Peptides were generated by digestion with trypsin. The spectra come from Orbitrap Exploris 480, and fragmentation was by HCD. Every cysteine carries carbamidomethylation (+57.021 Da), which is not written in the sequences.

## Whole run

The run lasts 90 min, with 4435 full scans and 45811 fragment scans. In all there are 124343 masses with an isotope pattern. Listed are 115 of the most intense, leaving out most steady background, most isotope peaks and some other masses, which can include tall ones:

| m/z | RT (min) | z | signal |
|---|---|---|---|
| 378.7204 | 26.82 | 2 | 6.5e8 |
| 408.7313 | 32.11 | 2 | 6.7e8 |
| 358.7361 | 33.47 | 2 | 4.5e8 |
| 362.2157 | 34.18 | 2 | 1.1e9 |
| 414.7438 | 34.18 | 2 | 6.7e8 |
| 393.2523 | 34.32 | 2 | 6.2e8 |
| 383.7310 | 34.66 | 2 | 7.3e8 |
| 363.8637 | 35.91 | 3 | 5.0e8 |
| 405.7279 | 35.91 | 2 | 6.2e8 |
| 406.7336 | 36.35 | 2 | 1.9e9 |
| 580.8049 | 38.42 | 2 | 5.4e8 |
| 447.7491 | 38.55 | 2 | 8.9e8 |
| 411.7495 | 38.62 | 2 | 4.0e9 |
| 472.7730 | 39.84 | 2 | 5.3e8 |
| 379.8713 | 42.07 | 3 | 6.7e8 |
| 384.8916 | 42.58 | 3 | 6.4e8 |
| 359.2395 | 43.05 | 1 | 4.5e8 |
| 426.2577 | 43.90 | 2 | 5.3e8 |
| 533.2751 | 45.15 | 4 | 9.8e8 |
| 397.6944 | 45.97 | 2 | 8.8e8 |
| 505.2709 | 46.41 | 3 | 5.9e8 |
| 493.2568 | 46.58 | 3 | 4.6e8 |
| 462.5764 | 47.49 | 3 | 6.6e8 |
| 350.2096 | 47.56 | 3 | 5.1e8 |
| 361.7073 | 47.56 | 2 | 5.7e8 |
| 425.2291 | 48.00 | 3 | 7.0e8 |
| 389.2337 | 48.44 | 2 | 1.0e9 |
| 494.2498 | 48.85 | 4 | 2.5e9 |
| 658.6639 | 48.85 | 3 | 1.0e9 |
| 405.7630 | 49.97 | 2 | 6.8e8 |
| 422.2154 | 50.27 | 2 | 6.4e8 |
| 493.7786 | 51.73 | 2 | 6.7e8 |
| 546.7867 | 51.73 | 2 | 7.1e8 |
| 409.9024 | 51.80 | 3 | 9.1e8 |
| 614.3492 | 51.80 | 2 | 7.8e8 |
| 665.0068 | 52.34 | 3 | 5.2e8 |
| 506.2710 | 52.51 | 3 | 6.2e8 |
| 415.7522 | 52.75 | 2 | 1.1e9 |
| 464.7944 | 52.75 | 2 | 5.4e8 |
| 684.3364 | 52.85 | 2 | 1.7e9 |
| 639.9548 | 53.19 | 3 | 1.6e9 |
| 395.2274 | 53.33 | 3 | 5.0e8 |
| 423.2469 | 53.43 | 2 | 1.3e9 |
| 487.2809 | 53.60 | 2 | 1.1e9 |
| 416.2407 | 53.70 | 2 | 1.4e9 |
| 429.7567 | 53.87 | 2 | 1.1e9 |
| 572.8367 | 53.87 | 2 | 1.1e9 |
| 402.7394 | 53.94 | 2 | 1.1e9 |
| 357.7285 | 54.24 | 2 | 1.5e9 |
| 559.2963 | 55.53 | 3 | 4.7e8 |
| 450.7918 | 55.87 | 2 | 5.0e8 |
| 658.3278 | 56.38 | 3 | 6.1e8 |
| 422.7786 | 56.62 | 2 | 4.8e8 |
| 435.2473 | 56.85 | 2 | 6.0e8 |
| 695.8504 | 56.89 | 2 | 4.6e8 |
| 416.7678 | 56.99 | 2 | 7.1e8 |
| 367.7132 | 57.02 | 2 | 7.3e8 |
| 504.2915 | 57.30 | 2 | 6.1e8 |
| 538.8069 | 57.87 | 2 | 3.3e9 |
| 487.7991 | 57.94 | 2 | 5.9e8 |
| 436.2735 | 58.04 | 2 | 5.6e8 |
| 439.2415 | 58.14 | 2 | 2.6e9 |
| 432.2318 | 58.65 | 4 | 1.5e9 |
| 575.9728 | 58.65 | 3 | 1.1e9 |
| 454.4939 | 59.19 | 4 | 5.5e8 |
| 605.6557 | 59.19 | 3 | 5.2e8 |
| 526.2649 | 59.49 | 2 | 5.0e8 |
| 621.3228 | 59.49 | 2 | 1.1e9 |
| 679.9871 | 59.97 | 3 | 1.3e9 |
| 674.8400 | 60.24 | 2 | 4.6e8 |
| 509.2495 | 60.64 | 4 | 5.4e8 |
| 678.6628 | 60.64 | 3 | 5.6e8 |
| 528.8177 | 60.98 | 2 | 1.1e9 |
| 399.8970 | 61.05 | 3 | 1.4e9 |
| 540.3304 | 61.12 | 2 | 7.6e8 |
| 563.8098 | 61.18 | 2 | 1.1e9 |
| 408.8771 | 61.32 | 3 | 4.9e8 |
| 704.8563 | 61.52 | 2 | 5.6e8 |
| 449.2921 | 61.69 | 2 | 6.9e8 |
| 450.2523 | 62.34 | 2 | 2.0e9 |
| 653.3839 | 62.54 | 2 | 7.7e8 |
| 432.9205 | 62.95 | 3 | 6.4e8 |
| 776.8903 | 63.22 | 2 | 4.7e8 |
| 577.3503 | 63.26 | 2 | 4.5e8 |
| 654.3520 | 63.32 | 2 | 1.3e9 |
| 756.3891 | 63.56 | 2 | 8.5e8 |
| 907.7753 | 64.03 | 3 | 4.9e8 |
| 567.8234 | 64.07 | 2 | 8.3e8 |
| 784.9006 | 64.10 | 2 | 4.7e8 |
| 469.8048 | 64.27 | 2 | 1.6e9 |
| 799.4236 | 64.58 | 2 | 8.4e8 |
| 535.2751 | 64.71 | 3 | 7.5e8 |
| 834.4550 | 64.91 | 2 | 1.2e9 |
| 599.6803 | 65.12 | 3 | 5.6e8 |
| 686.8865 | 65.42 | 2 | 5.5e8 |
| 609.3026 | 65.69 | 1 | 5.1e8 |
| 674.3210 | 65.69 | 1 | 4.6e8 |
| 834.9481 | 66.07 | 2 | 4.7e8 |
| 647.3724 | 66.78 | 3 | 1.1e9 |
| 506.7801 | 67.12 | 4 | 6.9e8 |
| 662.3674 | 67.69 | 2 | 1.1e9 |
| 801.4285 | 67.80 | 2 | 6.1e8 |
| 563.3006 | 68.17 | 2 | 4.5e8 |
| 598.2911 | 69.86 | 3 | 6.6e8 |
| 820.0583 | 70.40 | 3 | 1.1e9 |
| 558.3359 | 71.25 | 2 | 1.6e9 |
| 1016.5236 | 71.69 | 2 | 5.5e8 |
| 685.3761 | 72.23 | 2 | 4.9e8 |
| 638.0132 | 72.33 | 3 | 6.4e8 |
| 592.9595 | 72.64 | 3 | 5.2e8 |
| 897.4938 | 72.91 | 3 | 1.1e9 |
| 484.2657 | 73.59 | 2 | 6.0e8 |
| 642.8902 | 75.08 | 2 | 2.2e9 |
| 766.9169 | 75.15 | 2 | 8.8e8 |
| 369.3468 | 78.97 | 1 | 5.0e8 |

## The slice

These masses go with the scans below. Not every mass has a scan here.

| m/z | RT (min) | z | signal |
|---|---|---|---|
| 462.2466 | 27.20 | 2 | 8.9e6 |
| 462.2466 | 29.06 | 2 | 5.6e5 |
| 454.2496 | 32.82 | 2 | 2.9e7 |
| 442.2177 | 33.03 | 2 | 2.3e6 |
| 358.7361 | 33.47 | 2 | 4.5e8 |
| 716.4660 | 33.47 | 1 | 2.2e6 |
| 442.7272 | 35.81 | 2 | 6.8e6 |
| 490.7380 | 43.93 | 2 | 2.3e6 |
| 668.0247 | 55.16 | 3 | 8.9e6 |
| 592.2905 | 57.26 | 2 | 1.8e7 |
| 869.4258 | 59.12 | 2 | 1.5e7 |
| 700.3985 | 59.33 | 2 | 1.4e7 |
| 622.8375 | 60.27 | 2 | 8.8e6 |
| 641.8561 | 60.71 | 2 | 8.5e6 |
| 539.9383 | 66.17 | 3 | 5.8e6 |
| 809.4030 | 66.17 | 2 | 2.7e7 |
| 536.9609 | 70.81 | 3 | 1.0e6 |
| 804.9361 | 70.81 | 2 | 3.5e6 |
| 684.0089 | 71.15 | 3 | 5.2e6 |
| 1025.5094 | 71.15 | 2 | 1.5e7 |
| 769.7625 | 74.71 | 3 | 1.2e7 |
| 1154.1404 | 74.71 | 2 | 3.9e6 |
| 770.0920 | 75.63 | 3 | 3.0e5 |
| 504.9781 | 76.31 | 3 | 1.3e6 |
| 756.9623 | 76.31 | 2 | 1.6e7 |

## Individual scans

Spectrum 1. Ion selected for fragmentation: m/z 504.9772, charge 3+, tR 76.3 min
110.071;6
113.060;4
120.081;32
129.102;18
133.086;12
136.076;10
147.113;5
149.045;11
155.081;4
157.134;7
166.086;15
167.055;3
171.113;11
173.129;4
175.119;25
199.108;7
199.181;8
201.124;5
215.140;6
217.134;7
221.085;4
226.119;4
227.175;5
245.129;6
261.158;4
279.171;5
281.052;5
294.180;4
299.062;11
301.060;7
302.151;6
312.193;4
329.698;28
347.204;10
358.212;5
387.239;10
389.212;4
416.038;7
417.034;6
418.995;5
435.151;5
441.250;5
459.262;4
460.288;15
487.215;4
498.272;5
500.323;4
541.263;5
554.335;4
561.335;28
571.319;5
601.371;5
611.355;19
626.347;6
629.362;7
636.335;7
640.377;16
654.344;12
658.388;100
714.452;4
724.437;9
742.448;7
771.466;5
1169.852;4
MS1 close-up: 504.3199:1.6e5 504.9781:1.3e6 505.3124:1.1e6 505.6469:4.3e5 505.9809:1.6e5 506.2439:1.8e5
Proposed peptide: IGPFLTLIPTLATR
Match probability: 0.99
Other candidates: none
Annotated peaks: 120.081 imm. F, 155.081 internal GP, 171.113 b2, 175.119 y1, 199.108 internal PT, 199.181 internal LI-CO, 215.140 internal LT, 217.134 internal PF-CO, 227.175 internal LI, 245.129 internal PF, 261.158 internal FL, 294.180 internal IPT-H2O, 302.151 internal GPF, 312.193 internal IPT, 329.698 y6^2+, 347.204 y3, 358.212 internal PFL, 459.262 internal PFLT, 460.288 y4, 561.335 y5, 601.371 a6, 611.355 b6-H2O, 629.362 b6, 640.377 y6-H2O, 658.388 y6, 714.452 a7, 724.437 b7-H2O, 742.448 b7, 771.466 y7

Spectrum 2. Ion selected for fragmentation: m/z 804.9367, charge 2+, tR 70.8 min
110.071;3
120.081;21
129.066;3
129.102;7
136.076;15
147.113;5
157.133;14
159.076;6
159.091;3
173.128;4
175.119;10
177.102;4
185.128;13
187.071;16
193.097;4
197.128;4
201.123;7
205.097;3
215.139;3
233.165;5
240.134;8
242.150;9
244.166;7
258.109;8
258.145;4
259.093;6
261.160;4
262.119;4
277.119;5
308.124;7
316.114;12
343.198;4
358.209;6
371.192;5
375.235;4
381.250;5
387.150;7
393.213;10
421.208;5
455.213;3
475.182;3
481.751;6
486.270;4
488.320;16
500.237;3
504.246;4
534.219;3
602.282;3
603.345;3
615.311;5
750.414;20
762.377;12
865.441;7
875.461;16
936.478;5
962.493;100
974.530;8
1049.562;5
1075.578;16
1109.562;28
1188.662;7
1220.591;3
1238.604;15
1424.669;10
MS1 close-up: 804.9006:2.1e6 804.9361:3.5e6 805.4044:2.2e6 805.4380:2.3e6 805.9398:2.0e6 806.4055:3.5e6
Proposed peptide: LSGYLTVLFEQNPK
Match probability: 0.99
Other candidates: none
Annotated peaks: 120.081 imm. F, 129.102 y1-H2O, 136.076 imm. Y, 147.113 y1, 173.128 a2, 201.123 b2, 240.134 b3-H2O, 244.166 y2, 258.145 b3, 308.124 internal SGY, 358.209 y3, 393.213 a4, 421.208 b4, 486.270 y4, 615.311 y5, 762.377 y6, 875.461 y7, 974.530 y8, 1075.578 y9, 1188.662 y10
Probable second peptide in the scan: LAGEEFPDFDLSLR (2+, m/z 804.90): 175.119 y1, 185.128 b2, 242.150 b3, 371.192 b4, 375.235 y3, 488.320 y4, 500.237 b5, 603.345 y5, 750.414 y6, 865.441 y7, 962.493 y8, 1109.562 y9, 1238.604 y10, 1424.669 y12

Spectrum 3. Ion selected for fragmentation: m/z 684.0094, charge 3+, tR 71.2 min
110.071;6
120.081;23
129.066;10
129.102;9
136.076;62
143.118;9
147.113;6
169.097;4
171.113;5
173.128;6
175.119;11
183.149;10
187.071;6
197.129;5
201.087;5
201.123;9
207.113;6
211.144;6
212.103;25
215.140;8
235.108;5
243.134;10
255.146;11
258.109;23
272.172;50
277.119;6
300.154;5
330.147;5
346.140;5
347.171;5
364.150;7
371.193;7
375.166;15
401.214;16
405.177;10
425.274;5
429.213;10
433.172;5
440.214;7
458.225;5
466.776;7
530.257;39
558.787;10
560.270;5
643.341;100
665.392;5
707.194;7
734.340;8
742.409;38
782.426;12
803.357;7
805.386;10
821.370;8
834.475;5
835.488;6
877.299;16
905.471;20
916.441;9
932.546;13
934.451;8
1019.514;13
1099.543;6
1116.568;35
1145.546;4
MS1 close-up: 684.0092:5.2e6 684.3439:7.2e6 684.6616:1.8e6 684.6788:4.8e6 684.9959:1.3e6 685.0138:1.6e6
Proposed peptide: AGELSFESLPNYVLEEPR
Match probability: 0.99
Other candidates: none
Annotated peaks: 120.081 imm. F, 129.066 b2, 136.076 imm. Y, 173.128 internal LS-CO, 175.119 y1, 183.149 internal LP-CO, 187.071 internal GE, 201.123 internal LS, 207.113 internal SF-CO, 211.144 internal LP, 212.103 internal PN, 215.140 internal EL-CO, 235.108 internal SF, 243.134 internal EL, 255.146 y2-NH3, 258.109 b3, 272.172 y2, 277.119 internal FE, 300.154 internal GEL, 346.140 internal SFE-H2O, 364.150 internal SFE, 371.193 b4, 375.166 internal PNY, 401.214 y3, 440.214 b5-H2O, 458.225 b5, 530.257 y4, 558.787 y9^2+, 643.341 y5, 734.340 b7, 742.409 y6, 803.357 b8-H2O, 821.370 b8, 905.471 y7, 916.441 b9-H2O, 934.451 b9, 1019.514 y8, 1099.543 y9-NH3, 1116.568 y9, 1145.546 b11

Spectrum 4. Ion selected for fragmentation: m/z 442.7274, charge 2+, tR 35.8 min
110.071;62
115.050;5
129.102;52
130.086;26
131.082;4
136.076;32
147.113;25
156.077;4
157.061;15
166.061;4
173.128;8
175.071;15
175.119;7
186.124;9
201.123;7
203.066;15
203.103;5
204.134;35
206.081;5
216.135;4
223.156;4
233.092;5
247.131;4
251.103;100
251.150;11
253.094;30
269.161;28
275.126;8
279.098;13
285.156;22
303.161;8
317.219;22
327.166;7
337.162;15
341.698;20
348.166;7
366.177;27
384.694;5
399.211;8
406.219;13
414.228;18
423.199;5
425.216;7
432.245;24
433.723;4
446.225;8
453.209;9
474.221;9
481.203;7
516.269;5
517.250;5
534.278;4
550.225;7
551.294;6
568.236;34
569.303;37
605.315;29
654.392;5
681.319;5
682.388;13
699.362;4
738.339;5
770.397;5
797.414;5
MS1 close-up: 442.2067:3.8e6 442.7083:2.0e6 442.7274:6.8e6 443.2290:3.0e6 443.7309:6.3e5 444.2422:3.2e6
Proposed peptide: SDLHDIGK
Match probability: 0.99
Other candidates: none
Annotated peaks: 110.071 imm. H, 129.102 y1-H2O, 130.086 y1-NH3, 147.113 y1, 175.071 a2, 186.124 y2-H2O, 203.066 b2, 204.134 y2, 223.156 internal LH-CO, 251.150 internal LH, 253.094 internal HD, 285.156 y5^2+, 317.219 y3, 341.698 y6^2+, 366.177 internal DLH, 399.211 y7^2+, 423.199 internal HDIG, 425.216 a4, 432.245 y4, 433.723 parent-H2O^2+, 453.209 b4, 481.203 internal DLHD, 550.225 b5-H2O, 551.294 y5-H2O, 568.236 b5, 569.303 y5, 681.319 b6, 682.388 y6, 738.339 b7, 797.414 y7

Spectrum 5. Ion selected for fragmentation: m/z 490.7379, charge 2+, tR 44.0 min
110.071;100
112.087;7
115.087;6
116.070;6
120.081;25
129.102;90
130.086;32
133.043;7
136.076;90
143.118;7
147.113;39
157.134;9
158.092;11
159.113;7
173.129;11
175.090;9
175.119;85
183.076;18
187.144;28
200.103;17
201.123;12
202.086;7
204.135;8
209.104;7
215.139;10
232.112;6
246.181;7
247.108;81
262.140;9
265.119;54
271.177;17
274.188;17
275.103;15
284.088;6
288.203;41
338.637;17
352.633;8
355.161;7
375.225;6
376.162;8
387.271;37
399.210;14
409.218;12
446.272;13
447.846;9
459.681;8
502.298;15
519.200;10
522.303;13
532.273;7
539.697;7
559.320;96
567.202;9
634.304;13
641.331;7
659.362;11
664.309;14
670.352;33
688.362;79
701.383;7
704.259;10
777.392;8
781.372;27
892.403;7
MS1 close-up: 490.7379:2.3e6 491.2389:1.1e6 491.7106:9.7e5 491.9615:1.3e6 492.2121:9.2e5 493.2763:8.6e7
Proposed peptide: EYEGDVIR
Match probability: 0.99
Other candidates: none
Annotated peaks: 112.087 imm. R-NH3, 136.076 imm. Y, 158.092 y1-NH3, 175.119 y1, 265.119 a2, 271.177 y2-NH3, 275.103 b2-H2O, 288.203 y2, 387.271 y3, 502.298 y4, 559.320 y5, 670.352 y6-H2O, 688.362 y6

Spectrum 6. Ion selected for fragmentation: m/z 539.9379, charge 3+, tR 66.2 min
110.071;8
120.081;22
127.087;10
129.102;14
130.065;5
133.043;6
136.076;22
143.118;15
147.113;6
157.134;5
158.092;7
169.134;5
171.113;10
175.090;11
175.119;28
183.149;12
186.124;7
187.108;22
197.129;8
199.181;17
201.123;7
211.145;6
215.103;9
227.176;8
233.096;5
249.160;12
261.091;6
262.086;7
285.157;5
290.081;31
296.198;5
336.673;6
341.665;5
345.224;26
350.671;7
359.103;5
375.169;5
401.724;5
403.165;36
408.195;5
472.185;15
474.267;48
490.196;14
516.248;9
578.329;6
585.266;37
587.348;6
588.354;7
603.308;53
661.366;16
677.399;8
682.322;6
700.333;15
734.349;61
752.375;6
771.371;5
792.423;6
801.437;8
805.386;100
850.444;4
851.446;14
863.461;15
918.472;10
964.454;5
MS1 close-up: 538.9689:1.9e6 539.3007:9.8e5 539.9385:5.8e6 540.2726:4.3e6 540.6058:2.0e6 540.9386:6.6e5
Proposed peptide: CEIISPIAMEEGLR
Match probability: 0.99
Other candidates: none
Annotated peaks: 133.043 a1, 143.118 internal GL-CO, 158.092 y1-NH3, 171.113 internal GL, 175.119 y1, 183.149 internal PI-CO, 199.181 internal II-CO, 201.123 internal IS, 211.145 internal PI, 227.176 internal II, 233.096 internal ME-CO, 261.091 internal ME, 262.086 a2, 290.081 b2, 345.224 y3, 375.169 a3, 403.165 b3, 474.267 y4, 516.248 b4, 585.266 b5-H2O, 603.308 y5, 682.322 b6-H2O, 700.333 b6, 734.349 y6, 805.386 y7, 918.472 y8

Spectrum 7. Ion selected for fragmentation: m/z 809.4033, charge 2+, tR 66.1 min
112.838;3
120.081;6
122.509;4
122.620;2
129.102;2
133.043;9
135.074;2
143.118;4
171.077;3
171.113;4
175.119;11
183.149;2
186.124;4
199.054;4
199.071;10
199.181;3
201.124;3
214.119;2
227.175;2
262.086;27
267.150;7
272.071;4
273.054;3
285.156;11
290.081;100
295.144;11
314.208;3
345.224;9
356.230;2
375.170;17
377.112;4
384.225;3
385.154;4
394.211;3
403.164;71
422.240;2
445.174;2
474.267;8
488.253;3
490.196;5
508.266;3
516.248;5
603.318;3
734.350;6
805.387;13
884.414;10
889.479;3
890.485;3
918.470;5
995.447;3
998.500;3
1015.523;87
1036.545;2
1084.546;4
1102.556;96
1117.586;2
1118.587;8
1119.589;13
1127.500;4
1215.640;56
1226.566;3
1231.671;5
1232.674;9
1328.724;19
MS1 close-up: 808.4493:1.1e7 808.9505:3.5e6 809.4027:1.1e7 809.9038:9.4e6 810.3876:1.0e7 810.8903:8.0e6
The same neutral mass as scan 6, in a different charge state and at about the same time. Shared peaks include that scan's b3, b4, y1, y3, y4, y6, y7 and y8.
Proposed peptide: CEIISPIAMEEGLR
Match probability: 0.99
Other candidates: none
Annotated peaks: 133.043 a1, 143.118 internal GL-CO, 171.113 internal GL, 175.119 y1, 199.181 internal II-CO, 201.124 internal IS, 227.175 internal II, 262.086 a2, 272.071 b2-H2O, 290.081 b2, 314.208 internal IIS, 345.224 y3, 375.170 a3, 385.154 b3-H2O, 403.164 b3, 474.267 y4, 488.253 a4, 508.266 y9^2+, 516.248 b4, 734.350 y6, 805.387 y7, 918.470 y8, 998.500 y9-NH3, 1015.523 y9, 1084.546 y10-H2O, 1102.556 y10, 1215.640 y11, 1328.724 y12

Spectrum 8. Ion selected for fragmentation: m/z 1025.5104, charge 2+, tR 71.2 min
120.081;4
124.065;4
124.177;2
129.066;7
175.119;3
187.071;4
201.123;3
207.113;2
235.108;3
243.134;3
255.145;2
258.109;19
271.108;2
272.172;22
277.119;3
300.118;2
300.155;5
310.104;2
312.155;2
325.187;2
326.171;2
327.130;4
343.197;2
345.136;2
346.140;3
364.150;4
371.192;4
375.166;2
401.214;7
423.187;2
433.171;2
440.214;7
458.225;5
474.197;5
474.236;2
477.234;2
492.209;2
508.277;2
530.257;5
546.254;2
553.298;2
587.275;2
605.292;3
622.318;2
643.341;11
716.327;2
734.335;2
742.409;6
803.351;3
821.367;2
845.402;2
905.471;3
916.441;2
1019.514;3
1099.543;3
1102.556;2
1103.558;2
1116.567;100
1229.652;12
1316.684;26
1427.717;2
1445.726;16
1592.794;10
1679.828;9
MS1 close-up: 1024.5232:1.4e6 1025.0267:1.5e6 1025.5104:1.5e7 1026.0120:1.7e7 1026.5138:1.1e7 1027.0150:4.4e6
The same neutral mass as scan 3, at another charge and at about the same time. The peaks in common include that scan's y2, y3, y4, y5, y6, y7, y8 and y9.
Proposed peptide: AGELSFESLPNYVLEEPR
Match probability: 0.99
Other candidates: none
Annotated peaks: 120.081 imm. F, 129.066 b2, 175.119 y1, 187.071 internal GE, 201.123 internal LS, 207.113 internal SF-CO, 235.108 internal SF, 243.134 internal EL, 255.145 y2-NH3, 258.109 b3, 272.172 y2, 277.119 internal FE, 300.155 internal GEL, 325.187 internal LPN, 343.197 a4, 346.140 internal SFE-H2O, 364.150 internal SFE, 371.192 b4, 375.166 internal PNY, 401.214 y3, 440.214 b5-H2O, 458.225 b5, 474.236 internal PNYV, 477.234 internal ELSF, 530.257 y4, 605.292 b6, 643.341 y5, 716.327 b7-H2O, 734.335 b7, 742.409 y6, 803.351 b8-H2O, 821.367 b8, 905.471 y7, 916.441 b9-H2O, 1019.514 y8, 1099.543 y9-NH3, 1116.567 y9, 1229.652 y10, 1316.684 y11, 1427.717 y12-H2O, 1445.726 y12, 1592.794 y13, 1679.828 y14

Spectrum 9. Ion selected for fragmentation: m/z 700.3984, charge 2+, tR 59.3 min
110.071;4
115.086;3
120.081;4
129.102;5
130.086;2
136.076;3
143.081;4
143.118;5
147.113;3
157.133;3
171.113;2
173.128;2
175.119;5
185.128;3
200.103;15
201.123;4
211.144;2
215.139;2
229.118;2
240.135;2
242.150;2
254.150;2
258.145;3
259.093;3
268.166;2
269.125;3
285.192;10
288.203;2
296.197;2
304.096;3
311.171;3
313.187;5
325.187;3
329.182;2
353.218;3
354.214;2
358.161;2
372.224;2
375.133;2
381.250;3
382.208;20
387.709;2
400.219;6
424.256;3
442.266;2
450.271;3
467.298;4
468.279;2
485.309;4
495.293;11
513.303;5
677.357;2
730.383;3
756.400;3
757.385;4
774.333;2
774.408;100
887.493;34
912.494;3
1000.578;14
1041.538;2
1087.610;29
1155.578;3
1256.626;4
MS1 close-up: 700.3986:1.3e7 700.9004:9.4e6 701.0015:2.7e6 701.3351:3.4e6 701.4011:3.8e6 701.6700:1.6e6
Proposed peptide: AAGLSIIPTTTGAAR
Match probability: 0.99
Other candidates: none
Annotated peaks: 115.086 a2, 143.081 b2, 143.118 internal GL-CO, 171.113 internal GL, 173.128 internal LS-CO, 175.119 y1, 200.103 b3, 201.123 internal LS, 211.144 internal IP, 240.135 internal GLS-H2O, 242.150 internal AGL, 258.145 internal GLS, 285.192 a4, 313.187 b4, 329.182 internal AGLS, 372.224 a5, 382.208 b5-H2O, 387.709 y8^2+, 400.219 b5, 485.309 a6, 495.293 b6-H2O, 513.303 b6, 677.357 y7, 756.400 y8-H2O, 757.385 y8-NH3, 774.408 y8, 887.493 y9, 1000.578 y10, 1087.610 y11

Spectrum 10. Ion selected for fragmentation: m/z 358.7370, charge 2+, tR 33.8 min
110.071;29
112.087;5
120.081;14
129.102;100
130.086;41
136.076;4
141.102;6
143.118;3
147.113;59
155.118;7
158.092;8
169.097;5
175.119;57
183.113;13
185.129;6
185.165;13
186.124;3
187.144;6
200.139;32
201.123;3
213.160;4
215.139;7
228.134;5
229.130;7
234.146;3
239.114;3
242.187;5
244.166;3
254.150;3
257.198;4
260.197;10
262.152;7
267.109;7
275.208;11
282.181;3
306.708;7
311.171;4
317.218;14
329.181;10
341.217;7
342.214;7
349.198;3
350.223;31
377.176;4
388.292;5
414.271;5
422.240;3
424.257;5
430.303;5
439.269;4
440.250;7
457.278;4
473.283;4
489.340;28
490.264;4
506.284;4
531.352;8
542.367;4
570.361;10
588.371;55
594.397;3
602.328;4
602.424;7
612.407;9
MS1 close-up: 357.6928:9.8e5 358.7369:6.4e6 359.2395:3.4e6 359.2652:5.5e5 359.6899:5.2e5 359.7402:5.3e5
Proposed peptide: KGTIGLK
Match probability: 0.99
Other candidates: none
Annotated peaks: 129.102 y1-H2O, 130.086 y1-NH3, 147.113 y1, 169.097 b2-NH3, 186.124 b2, 242.187 y2-H2O, 260.197 y2, 317.218 y3, 329.181 internal GTIG, 350.223 parent-NH3^2+, 430.303 y4, 439.269 b5-H2O, 440.250 b5-NH3, 457.278 b5, 531.352 y5, 542.367 a6, 570.361 b6, 588.371 y6

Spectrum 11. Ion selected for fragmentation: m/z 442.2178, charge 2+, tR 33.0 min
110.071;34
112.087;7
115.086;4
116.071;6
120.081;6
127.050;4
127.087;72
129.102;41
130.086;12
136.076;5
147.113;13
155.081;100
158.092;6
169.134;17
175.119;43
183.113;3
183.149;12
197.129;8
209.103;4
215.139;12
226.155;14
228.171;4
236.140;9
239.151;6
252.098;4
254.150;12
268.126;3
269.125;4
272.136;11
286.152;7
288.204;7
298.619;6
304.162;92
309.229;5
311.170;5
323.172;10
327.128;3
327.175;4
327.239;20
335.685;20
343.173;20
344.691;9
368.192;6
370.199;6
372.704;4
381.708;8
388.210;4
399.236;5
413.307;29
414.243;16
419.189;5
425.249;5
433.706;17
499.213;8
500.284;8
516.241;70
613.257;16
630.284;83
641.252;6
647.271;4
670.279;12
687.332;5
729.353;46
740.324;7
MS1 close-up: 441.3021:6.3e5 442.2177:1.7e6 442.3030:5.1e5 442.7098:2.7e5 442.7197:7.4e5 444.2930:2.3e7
Proposed peptide: GPVNPDER
Match probability: 0.99
Other candidates: none
Annotated peaks: 112.087 imm. R-NH3, 127.087 a2, 155.081 b2, 158.092 y1-NH3, 169.134 internal PV-CO, 175.119 y1, 197.129 internal PV, 226.155 a3, 236.140 b3-H2O, 254.150 b3, 286.152 y2-H2O, 304.162 y2, 311.170 internal PVN, 327.128 internal NPD, 368.192 b4, 419.189 y3, 433.706 parent-NH3^2+, 499.213 y4-NH3, 516.241 y4, 613.257 y5-NH3, 630.284 y5, 729.353 y6

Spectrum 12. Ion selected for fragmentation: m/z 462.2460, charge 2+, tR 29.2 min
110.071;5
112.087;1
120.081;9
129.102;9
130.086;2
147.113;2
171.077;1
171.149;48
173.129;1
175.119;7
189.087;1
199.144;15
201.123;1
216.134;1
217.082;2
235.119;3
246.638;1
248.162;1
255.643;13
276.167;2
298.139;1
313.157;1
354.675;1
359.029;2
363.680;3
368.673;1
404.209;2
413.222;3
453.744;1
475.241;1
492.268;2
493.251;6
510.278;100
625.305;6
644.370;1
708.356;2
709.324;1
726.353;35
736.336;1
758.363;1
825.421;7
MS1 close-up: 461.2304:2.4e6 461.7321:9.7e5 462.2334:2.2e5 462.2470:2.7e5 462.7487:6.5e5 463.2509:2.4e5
Proposed peptide: SKM[Oxidation]EAITK
Match probability: 0.90
Other candidates: none
Annotated peaks: 129.102 y1-H2O, 130.086 y1-NH3, 147.113 y1, 216.134 b2, 248.162 y2, 708.356 y6

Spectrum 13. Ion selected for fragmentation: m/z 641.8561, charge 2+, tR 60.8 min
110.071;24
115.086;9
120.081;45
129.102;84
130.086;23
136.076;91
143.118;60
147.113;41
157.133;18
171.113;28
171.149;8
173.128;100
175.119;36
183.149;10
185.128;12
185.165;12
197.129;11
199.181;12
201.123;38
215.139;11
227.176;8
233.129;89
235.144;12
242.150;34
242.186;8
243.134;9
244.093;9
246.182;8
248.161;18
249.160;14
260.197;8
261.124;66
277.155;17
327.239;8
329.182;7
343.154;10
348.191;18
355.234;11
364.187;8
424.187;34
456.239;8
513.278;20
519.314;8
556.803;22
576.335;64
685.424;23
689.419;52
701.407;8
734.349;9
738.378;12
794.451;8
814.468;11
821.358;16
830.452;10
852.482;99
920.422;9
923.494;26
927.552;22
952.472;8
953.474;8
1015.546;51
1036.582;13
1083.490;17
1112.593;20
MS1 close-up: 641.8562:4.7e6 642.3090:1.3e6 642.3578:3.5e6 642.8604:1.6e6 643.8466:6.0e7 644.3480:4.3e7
Proposed peptide: GLPYYIGGTITK
Match probability: 0.99
Other candidates: none
Annotated peaks: 129.102 y1-H2O, 130.086 y1-NH3, 136.076 imm. Y, 143.118 a2, 147.113 y1, 171.113 b2, 248.161 y2, 329.182 internal IGGT, 424.187 internal PYY, 519.314 y5, 556.803 y10^2+, 576.335 y6, 689.419 y7, 852.482 y8, 1015.546 y9, 1112.593 y10

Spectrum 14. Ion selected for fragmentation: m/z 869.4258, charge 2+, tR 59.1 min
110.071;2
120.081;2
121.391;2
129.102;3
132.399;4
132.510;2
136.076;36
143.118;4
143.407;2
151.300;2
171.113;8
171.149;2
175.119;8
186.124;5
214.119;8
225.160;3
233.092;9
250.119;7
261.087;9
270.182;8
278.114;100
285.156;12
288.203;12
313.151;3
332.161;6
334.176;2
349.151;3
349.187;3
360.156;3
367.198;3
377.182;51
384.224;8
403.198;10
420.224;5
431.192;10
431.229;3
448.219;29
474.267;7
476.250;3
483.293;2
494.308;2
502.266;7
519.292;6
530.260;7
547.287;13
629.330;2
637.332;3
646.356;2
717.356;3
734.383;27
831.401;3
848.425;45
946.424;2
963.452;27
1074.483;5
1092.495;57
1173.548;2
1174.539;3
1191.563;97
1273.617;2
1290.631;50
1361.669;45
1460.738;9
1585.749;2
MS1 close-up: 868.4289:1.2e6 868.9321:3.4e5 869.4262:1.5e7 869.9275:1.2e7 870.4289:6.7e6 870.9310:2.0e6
Proposed peptide: YNVAVVEDNPYGELR
Match probability: 0.99
Other candidates: none
Annotated peaks: 136.076 imm. Y, 143.118 internal VA-CO, 171.113 internal VA, 175.119 y1, 186.124 internal NV-CO, 214.119 internal NV, 250.119 a2, 261.087 b2-NH3, 270.182 internal VAV, 278.114 b2, 285.156 internal NVA, 288.203 y2, 349.187 a3, 360.156 b3-NH3, 377.182 b3, 384.224 internal NVAV, 420.224 a4, 431.192 b4-NH3, 448.219 b4, 474.267 y4, 519.292 a5, 530.260 b5-NH3, 547.287 b5, 629.330 b6-NH3, 637.332 y5, 646.356 b6, 717.356 y6-NH3, 734.383 y6, 831.401 y7-NH3, 848.425 y7, 946.424 y8-NH3, 963.452 y8, 1074.483 y9-H2O, 1092.495 y9, 1173.548 y10-H2O, 1174.539 y10-NH3, 1191.563 y10, 1273.617 y11-NH3, 1290.631 y11, 1361.669 y12, 1460.738 y13

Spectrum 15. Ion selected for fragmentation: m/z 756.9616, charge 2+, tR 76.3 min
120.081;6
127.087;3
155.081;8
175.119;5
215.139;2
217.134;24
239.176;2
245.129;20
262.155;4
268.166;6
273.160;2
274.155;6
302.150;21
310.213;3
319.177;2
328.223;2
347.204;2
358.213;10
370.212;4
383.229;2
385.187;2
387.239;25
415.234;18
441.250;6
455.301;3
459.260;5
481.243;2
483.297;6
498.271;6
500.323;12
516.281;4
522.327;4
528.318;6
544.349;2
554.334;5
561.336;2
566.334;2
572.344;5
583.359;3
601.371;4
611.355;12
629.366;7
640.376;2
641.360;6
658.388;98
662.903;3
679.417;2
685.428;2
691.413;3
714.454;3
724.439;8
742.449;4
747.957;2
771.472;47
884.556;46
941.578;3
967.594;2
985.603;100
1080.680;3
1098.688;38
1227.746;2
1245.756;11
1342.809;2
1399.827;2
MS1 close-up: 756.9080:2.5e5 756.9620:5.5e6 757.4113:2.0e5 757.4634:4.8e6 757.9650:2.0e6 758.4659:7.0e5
Same neutral mass as scan 1, in a different charge state and at about the same time. Recurring here: scan 1's b6, b7, y1, y3, y5, y6 and y7.
Proposed peptide: IGPFLTLIPTLATR
Match probability: 0.99
Other candidates: none
Annotated peaks: 120.081 imm. F, 127.087 internal GP-CO, 155.081 internal GP, 175.119 y1, 215.139 internal LT, 217.134 internal PF-CO, 245.129 internal PF, 268.166 b3, 302.150 internal GPF, 310.213 internal LTL-H2O, 328.223 internal LTL, 347.204 y3, 358.213 internal PFL, 383.229 internal PTLA, 387.239 a4, 415.234 b4, 459.260 internal PFLT, 500.323 a5, 528.318 b5, 561.336 y5, 572.344 internal PFLTL, 601.371 a6, 611.355 b6-H2O, 629.366 b6, 640.376 y6-H2O, 641.360 y6-NH3, 658.388 y6, 662.903 y12-H2O^2+, 685.428 internal PFLTLI, 691.413 y13-H2O^2+, 714.454 a7, 724.439 b7-H2O, 742.449 b7, 747.957 parent-H2O^2+, 771.472 y7, 884.556 y8, 967.594 y9-H2O, 985.603 y9, 1080.680 y10-H2O, 1098.688 y10, 1227.746 y11-H2O, 1245.756 y11, 1342.809 y12, 1399.827 y13

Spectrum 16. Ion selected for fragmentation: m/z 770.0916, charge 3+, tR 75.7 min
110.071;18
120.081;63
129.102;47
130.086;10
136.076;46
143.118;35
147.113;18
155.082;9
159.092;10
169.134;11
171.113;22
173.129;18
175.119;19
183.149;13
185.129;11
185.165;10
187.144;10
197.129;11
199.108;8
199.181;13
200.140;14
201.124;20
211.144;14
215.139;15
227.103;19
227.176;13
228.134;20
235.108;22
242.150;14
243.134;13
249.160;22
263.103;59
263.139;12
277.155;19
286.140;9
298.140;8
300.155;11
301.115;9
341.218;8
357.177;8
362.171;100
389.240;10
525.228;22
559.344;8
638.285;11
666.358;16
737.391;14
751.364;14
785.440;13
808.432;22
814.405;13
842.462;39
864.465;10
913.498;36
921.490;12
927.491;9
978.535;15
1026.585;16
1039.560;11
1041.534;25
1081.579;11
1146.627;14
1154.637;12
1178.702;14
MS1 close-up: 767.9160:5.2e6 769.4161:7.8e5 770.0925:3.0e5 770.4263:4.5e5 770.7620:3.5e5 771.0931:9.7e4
Proposed peptide: VN[Deamidated]NALGPFINLQLAGPEAVLEK
Match probability: 0.60
Other candidates: VNN[Deamidated]ALGPFINLQLAGPEAVLEK (prob. 0.30)
The doubt is over which residue is modified.
Annotated peaks for the first candidate: 120.081 imm. F, 129.102 y1-H2O, 130.086 y1-NH3, 147.113 y1, 242.150 internal ALG, 298.140 internal PEA, 300.155 internal EAV, 301.115 internal N[Deamidated]NA, 341.218 internal INL, 389.240 y3, 559.344 y5, 785.440 y7, 814.405 b8, 842.462 y8, 913.498 y9, 927.491 b9, 1026.585 y10, 1041.534 b10, 1154.637 parent^2+

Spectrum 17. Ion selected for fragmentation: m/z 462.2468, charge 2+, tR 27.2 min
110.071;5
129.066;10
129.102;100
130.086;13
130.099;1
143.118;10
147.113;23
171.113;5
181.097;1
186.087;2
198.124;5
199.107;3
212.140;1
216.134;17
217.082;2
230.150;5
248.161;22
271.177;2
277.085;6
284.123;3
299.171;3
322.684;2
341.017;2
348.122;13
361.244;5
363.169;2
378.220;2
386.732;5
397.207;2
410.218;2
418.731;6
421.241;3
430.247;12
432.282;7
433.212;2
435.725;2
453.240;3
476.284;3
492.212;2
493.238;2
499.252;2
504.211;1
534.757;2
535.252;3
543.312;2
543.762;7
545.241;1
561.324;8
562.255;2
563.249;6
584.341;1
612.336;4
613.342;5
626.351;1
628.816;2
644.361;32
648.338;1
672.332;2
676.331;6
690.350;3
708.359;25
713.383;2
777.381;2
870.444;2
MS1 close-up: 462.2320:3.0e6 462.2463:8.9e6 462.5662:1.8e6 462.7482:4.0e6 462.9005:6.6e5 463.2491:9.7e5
Same precursor as scan 12, but 2 min earlier. The peaks in common include that scan's b2, y1, y2 and y6.
Proposed peptide: SKM[Oxidation]EAITK
Match probability: 0.99
Other candidates: none
Annotated peaks: 129.102 y1-H2O, 130.086 y1-NH3, 147.113 y1, 198.124 b2-H2O, 199.107 b2-NH3, 216.134 b2, 230.150 y2-H2O, 248.161 y2, 348.122 internal M[Oxidation]EA, 361.244 y3, 363.169 b3, 386.732 y7-CH4SO^2+, 410.218 y7-NH3^2+, 418.731 y7^2+, 430.247 parent-CH4SO^2+, 432.282 y4, 453.240 parent-H2O^2+, 492.212 b4, 499.252 b5-CH4SO, 535.252 a5, 543.312 y5-H2O, 545.241 b5-H2O, 561.324 y5, 563.249 b5, 612.336 b6-CH4SO, 644.361 y6-CH4SO, 648.338 a6, 676.331 b6, 690.350 y6-H2O, 708.359 y6, 713.383 b7-CH4SO, 777.381 b7
Probable second peptide in the scan: GAGLTDEQHSNKK (3+, m/z 462.23): 129.066 b2, 186.087 b3, 299.171 b4, 476.284 y4, 613.342 y5, 870.444 y7

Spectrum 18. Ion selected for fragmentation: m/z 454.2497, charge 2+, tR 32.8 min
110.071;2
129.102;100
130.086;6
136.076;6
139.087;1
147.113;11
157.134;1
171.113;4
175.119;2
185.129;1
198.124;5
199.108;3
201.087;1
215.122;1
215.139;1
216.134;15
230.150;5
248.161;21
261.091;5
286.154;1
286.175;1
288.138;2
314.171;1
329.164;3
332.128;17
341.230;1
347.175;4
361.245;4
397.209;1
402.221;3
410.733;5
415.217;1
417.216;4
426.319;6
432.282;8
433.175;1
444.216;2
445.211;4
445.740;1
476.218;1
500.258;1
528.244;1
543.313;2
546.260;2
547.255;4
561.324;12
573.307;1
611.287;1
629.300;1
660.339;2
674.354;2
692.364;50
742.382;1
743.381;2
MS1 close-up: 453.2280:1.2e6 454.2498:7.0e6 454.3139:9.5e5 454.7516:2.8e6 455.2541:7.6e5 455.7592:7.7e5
Against scan 12, this peptide measures about 15.99 Da lighter. Recurring here: scan 12's b2, y1 and y2. Moved by the same mass: that scan's y6 to 692.364.
Proposed peptide: SKMEAITK
Match probability: 0.99
Other candidates: none
Annotated peaks: 129.102 y1-H2O, 130.086 y1-NH3, 147.113 y1, 157.134 internal AI-CO, 185.129 internal AI, 198.124 b2-H2O, 199.108 b2-NH3, 201.087 internal EA, 215.139 internal IT, 216.134 b2, 230.150 y2-H2O, 248.161 y2, 261.091 internal ME, 286.175 internal AIT, 314.171 internal EAI, 329.164 b3-H2O, 332.128 internal MEA, 347.175 b3, 361.245 y3, 402.221 y7-NH3^2+, 410.733 y7^2+, 415.217 internal EAIT, 432.282 y4, 445.211 internal MEAI, 445.740 parent-NH3^2+, 476.218 b4, 543.313 y5-H2O, 547.255 b5, 561.324 y5, 660.339 b6, 674.354 y6-H2O, 692.364 y6, 743.381 b7-H2O

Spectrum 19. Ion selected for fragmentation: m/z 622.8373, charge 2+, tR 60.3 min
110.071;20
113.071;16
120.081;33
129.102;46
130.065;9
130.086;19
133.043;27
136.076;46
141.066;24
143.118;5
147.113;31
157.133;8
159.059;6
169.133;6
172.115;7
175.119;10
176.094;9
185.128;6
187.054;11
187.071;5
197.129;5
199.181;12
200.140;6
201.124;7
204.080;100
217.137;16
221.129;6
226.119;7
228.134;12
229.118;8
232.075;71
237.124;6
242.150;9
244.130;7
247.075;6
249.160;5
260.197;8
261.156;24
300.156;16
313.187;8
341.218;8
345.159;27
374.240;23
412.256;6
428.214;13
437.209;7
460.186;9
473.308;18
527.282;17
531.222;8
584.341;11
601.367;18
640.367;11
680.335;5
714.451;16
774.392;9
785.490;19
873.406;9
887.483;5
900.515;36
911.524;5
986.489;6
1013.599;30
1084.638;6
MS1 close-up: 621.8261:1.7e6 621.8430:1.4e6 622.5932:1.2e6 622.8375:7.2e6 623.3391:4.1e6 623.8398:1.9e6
Proposed peptide: CALDAIQVLNK
Match probability: 0.99
Other candidates: none
Annotated peaks: 129.102 y1-H2O, 130.086 y1-NH3, 133.043 a1, 147.113 y1, 157.133 internal AL-CO, 185.128 internal AL, 187.071 internal DA, 200.140 internal QV-CO, 201.124 internal LD-CO, 204.080 a2, 228.134 internal QV, 229.118 internal LD, 232.075 b2, 242.150 internal IQ, 244.130 y2-NH3, 261.156 y2, 300.156 internal ALD, 313.187 internal AIQ, 341.218 internal IQV, 345.159 b3, 374.240 y3, 412.256 internal AIQV, 428.214 internal DAIQ, 460.186 b4, 473.308 y4, 531.222 b5, 584.341 y5-NH3, 601.367 y5, 714.451 y6, 785.490 y7, 900.515 y8, 1013.599 y9, 1084.638 y10

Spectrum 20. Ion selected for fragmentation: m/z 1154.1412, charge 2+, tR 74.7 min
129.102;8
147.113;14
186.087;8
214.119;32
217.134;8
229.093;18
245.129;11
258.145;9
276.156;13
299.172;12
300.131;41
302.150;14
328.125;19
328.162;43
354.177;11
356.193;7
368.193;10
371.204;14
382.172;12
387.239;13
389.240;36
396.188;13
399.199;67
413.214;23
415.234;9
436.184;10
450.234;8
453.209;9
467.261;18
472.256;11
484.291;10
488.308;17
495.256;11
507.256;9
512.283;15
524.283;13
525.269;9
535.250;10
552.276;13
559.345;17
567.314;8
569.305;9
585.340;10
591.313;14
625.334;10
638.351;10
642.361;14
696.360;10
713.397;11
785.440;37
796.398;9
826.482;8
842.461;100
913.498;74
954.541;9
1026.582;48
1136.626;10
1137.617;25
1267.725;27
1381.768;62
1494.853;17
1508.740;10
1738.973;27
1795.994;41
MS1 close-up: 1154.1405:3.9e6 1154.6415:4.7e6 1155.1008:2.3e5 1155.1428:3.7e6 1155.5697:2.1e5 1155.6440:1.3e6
Proposed peptide: VNNALGPFINLQLAGPEAVLEK
Match probability: 0.99
Other candidates: none
Annotated peaks: 129.102 y1-H2O, 147.113 y1, 186.087 internal NA, 214.119 b2, 217.134 internal PF-CO, 229.093 internal NN, 245.129 internal PF, 258.145 y2-H2O, 276.156 y2, 299.172 internal NAL, 300.131 internal NNA, 302.150 internal GPF, 328.162 b3, 356.193 internal NLQ, 371.204 a4, 382.172 b4-NH3, 389.240 y3, 399.199 b4, 413.214 internal NNAL, 415.234 internal LGPF, 472.256 internal PFIN, 484.291 a5, 488.308 y4, 495.256 b5-NH3, 512.283 b5, 552.276 b6-NH3, 559.345 y5, 569.305 b6, 585.340 internal PFINL, 713.397 internal PFINLQ, 785.440 y7, 796.398 b8-NH3, 842.461 y8, 913.498 y9, 1026.582 y10, 1137.617 y11-NH3, 1267.725 y12, 1381.768 y13, 1494.853 y14, 1738.973 y16, 1795.994 y17

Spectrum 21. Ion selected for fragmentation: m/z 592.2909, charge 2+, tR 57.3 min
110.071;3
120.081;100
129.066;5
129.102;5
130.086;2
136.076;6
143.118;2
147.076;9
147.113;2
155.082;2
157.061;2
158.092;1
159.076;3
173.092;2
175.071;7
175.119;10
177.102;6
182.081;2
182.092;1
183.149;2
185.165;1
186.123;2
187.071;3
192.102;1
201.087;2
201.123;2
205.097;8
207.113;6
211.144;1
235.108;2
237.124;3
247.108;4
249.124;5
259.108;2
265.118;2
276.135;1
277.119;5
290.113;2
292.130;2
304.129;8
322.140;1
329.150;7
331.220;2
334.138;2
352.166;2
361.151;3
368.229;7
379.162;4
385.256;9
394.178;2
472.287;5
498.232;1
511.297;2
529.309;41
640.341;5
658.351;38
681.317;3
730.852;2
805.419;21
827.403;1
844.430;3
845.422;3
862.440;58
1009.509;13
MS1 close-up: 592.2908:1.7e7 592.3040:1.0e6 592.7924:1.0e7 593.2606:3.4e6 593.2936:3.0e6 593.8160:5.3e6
Proposed peptide: SSFGFEGSPIR
Match probability: 0.99
Other candidates: none
Annotated peaks: 120.081 imm. F, 147.076 a2, 157.061 b2-H2O, 158.092 y1-NH3, 159.076 internal EG-CO, 175.071 b2, 175.119 y1, 177.102 internal FG-CO, 183.149 internal PI-CO, 187.071 internal EG, 205.097 internal FG, 207.113 internal SF-CO, 211.144 internal PI, 235.108 internal SF, 249.124 internal FE-CO, 259.108 internal FE-H2O, 277.119 internal FE, 292.130 internal SFG, 304.129 b3-H2O, 322.140 b3, 334.138 internal GFE, 352.166 internal FGF, 361.151 b4-H2O, 368.229 y3-NH3, 379.162 b4, 385.256 y3, 472.287 y4, 511.297 y5-H2O, 529.309 y5, 640.341 y6-H2O, 658.351 y6, 805.419 y7, 844.430 y8-H2O, 845.422 y8-NH3, 862.440 y8, 1009.509 y9

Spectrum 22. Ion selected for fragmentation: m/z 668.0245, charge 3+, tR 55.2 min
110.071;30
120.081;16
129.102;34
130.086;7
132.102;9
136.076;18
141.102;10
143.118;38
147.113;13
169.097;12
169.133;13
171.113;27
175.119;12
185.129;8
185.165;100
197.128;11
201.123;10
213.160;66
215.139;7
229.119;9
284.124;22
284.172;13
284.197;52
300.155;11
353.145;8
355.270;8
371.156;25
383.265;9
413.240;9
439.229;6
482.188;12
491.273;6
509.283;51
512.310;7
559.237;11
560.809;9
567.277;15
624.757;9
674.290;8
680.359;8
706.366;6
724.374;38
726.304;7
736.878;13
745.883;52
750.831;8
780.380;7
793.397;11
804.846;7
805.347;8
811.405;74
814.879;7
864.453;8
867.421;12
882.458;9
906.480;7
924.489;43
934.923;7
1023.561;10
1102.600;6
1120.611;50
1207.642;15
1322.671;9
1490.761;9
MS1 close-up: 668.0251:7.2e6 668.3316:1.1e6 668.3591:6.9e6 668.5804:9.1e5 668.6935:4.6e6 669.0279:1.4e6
Proposed peptide: VIAVEPADSPVLSGGTPGAHK
Match probability: 0.99
Other candidates: none
Annotated peaks: 110.071 imm. H, 129.102 y1-H2O, 130.086 y1-NH3, 141.102 internal PA-CO, 143.118 internal AV-CO, 147.113 y1, 169.097 internal PA, 169.133 internal PV-CO, 171.113 internal AV, 185.129 internal IA, 185.165 a2, 197.128 internal PV, 201.123 internal LS, 213.160 b2, 229.119 internal VE, 284.124 internal PAD, 284.172 y2, 284.197 b3, 300.155 internal AVE, 355.270 a4, 371.156 internal PADS, 383.265 b4, 413.240 internal IAVE, 509.283 y5, 512.310 b5, 560.809 y12^2+, 567.277 internal PADSPV, 706.366 y8-H2O, 724.374 y8, 736.878 y16-H2O^2+, 745.883 y16^2+, 793.397 y9-H2O, 811.405 y9, 864.453 b9-H2O, 882.458 b9, 906.480 y10-H2O, 924.489 y10, 1023.561 y11, 1102.600 y12-H2O, 1120.611 y12, 1207.642 y13, 1322.671 y14, 1490.761 y16

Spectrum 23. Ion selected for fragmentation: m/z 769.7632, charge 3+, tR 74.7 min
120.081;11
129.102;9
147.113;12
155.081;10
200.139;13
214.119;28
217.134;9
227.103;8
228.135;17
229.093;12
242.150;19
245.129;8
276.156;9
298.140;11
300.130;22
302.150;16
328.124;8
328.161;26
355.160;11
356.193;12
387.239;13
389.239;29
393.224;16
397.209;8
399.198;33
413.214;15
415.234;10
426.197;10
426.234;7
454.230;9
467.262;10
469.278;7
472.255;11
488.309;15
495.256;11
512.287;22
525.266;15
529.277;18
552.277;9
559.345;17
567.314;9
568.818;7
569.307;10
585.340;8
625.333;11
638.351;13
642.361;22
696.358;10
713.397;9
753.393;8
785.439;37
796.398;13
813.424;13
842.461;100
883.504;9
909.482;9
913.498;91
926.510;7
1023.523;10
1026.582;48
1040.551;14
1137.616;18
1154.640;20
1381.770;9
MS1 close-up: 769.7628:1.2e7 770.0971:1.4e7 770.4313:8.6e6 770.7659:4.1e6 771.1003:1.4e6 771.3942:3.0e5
The same neutral mass as scan 20, in a different charge state and at about the same time. Shared peaks include scan 20's y3, y4, y5, y7, y8, y9, y10 and y13.
Proposed peptide: VNNALGPFINLQLAGPEAVLEK
Match probability: 0.99
Other candidates: none
Annotated peaks: 120.081 imm. F, 129.102 y1-H2O, 147.113 y1, 155.081 internal GP, 200.139 internal IN-CO, 214.119 b2, 217.134 internal PF-CO, 227.103 internal PE, 228.135 internal IN, 229.093 internal NN, 242.150 internal LQ, 245.129 internal PF, 276.156 y2, 298.140 internal PEA, 300.130 internal NNA, 302.150 internal GPF, 328.161 b3, 355.160 internal AGPE, 356.193 internal NLQ, 389.239 y3, 393.224 y7^2+, 397.209 internal PEAV, 399.198 b4, 413.214 internal NNAL, 415.234 internal LGPF, 469.278 internal INLQ, 472.255 internal PFIN, 488.309 y4, 495.256 b5-NH3, 512.287 b5, 552.277 b6-NH3, 559.345 y5, 568.818 y11-H2O^2+, 569.307 b6, 585.340 internal PFINL, 713.397 internal PFINLQ, 785.439 y7, 796.398 b8-NH3, 813.424 b8, 842.461 y8, 909.482 b9-NH3, 913.498 y9, 926.510 b9, 1023.523 b10-NH3, 1026.582 y10, 1040.551 b10, 1137.616 y11-NH3, 1154.640 y11, 1381.770 y13

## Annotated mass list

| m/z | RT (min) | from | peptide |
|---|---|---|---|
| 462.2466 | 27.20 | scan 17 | SKM[Oxidation]EAITK |
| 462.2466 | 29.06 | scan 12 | SKM[Oxidation]EAITK |
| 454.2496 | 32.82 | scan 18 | SKMEAITK |
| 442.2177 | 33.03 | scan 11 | GPVNPDER |
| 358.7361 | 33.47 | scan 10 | KGTIGLK |
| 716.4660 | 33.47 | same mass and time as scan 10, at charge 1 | KGTIGLK |
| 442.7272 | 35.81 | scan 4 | SDLHDIGK |
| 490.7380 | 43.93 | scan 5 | EYEGDVIR |
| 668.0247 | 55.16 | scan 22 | VIAVEPADSPVLSGGTPGAHK |
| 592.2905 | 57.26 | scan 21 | SSFGFEGSPIR |
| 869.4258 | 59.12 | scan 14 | YNVAVVEDNPYGELR |
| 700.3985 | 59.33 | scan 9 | AAGLSIIPTTTGAAR |
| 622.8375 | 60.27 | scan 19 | CALDAIQVLNK |
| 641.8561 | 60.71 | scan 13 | GLPYYIGGTITK |
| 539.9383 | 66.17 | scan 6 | CEIISPIAMEEGLR |
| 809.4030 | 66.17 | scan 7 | CEIISPIAMEEGLR |
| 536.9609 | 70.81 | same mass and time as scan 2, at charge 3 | LSGYLTVLFEQNPK |
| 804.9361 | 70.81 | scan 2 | LSGYLTVLFEQNPK |
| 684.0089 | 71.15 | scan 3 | AGELSFESLPNYVLEEPR |
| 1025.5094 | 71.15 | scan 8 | AGELSFESLPNYVLEEPR |
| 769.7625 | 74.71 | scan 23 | VNNALGPFINLQLAGPEAVLEK |
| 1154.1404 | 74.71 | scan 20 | VNNALGPFINLQLAGPEAVLEK |
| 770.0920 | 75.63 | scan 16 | VN[Deamidated]NALGPFINLQLAGPEAVLEK (site uncertain) |
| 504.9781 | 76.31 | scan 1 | IGPFLTLIPTLATR |
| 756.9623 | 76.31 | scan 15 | IGPFLTLIPTLATR |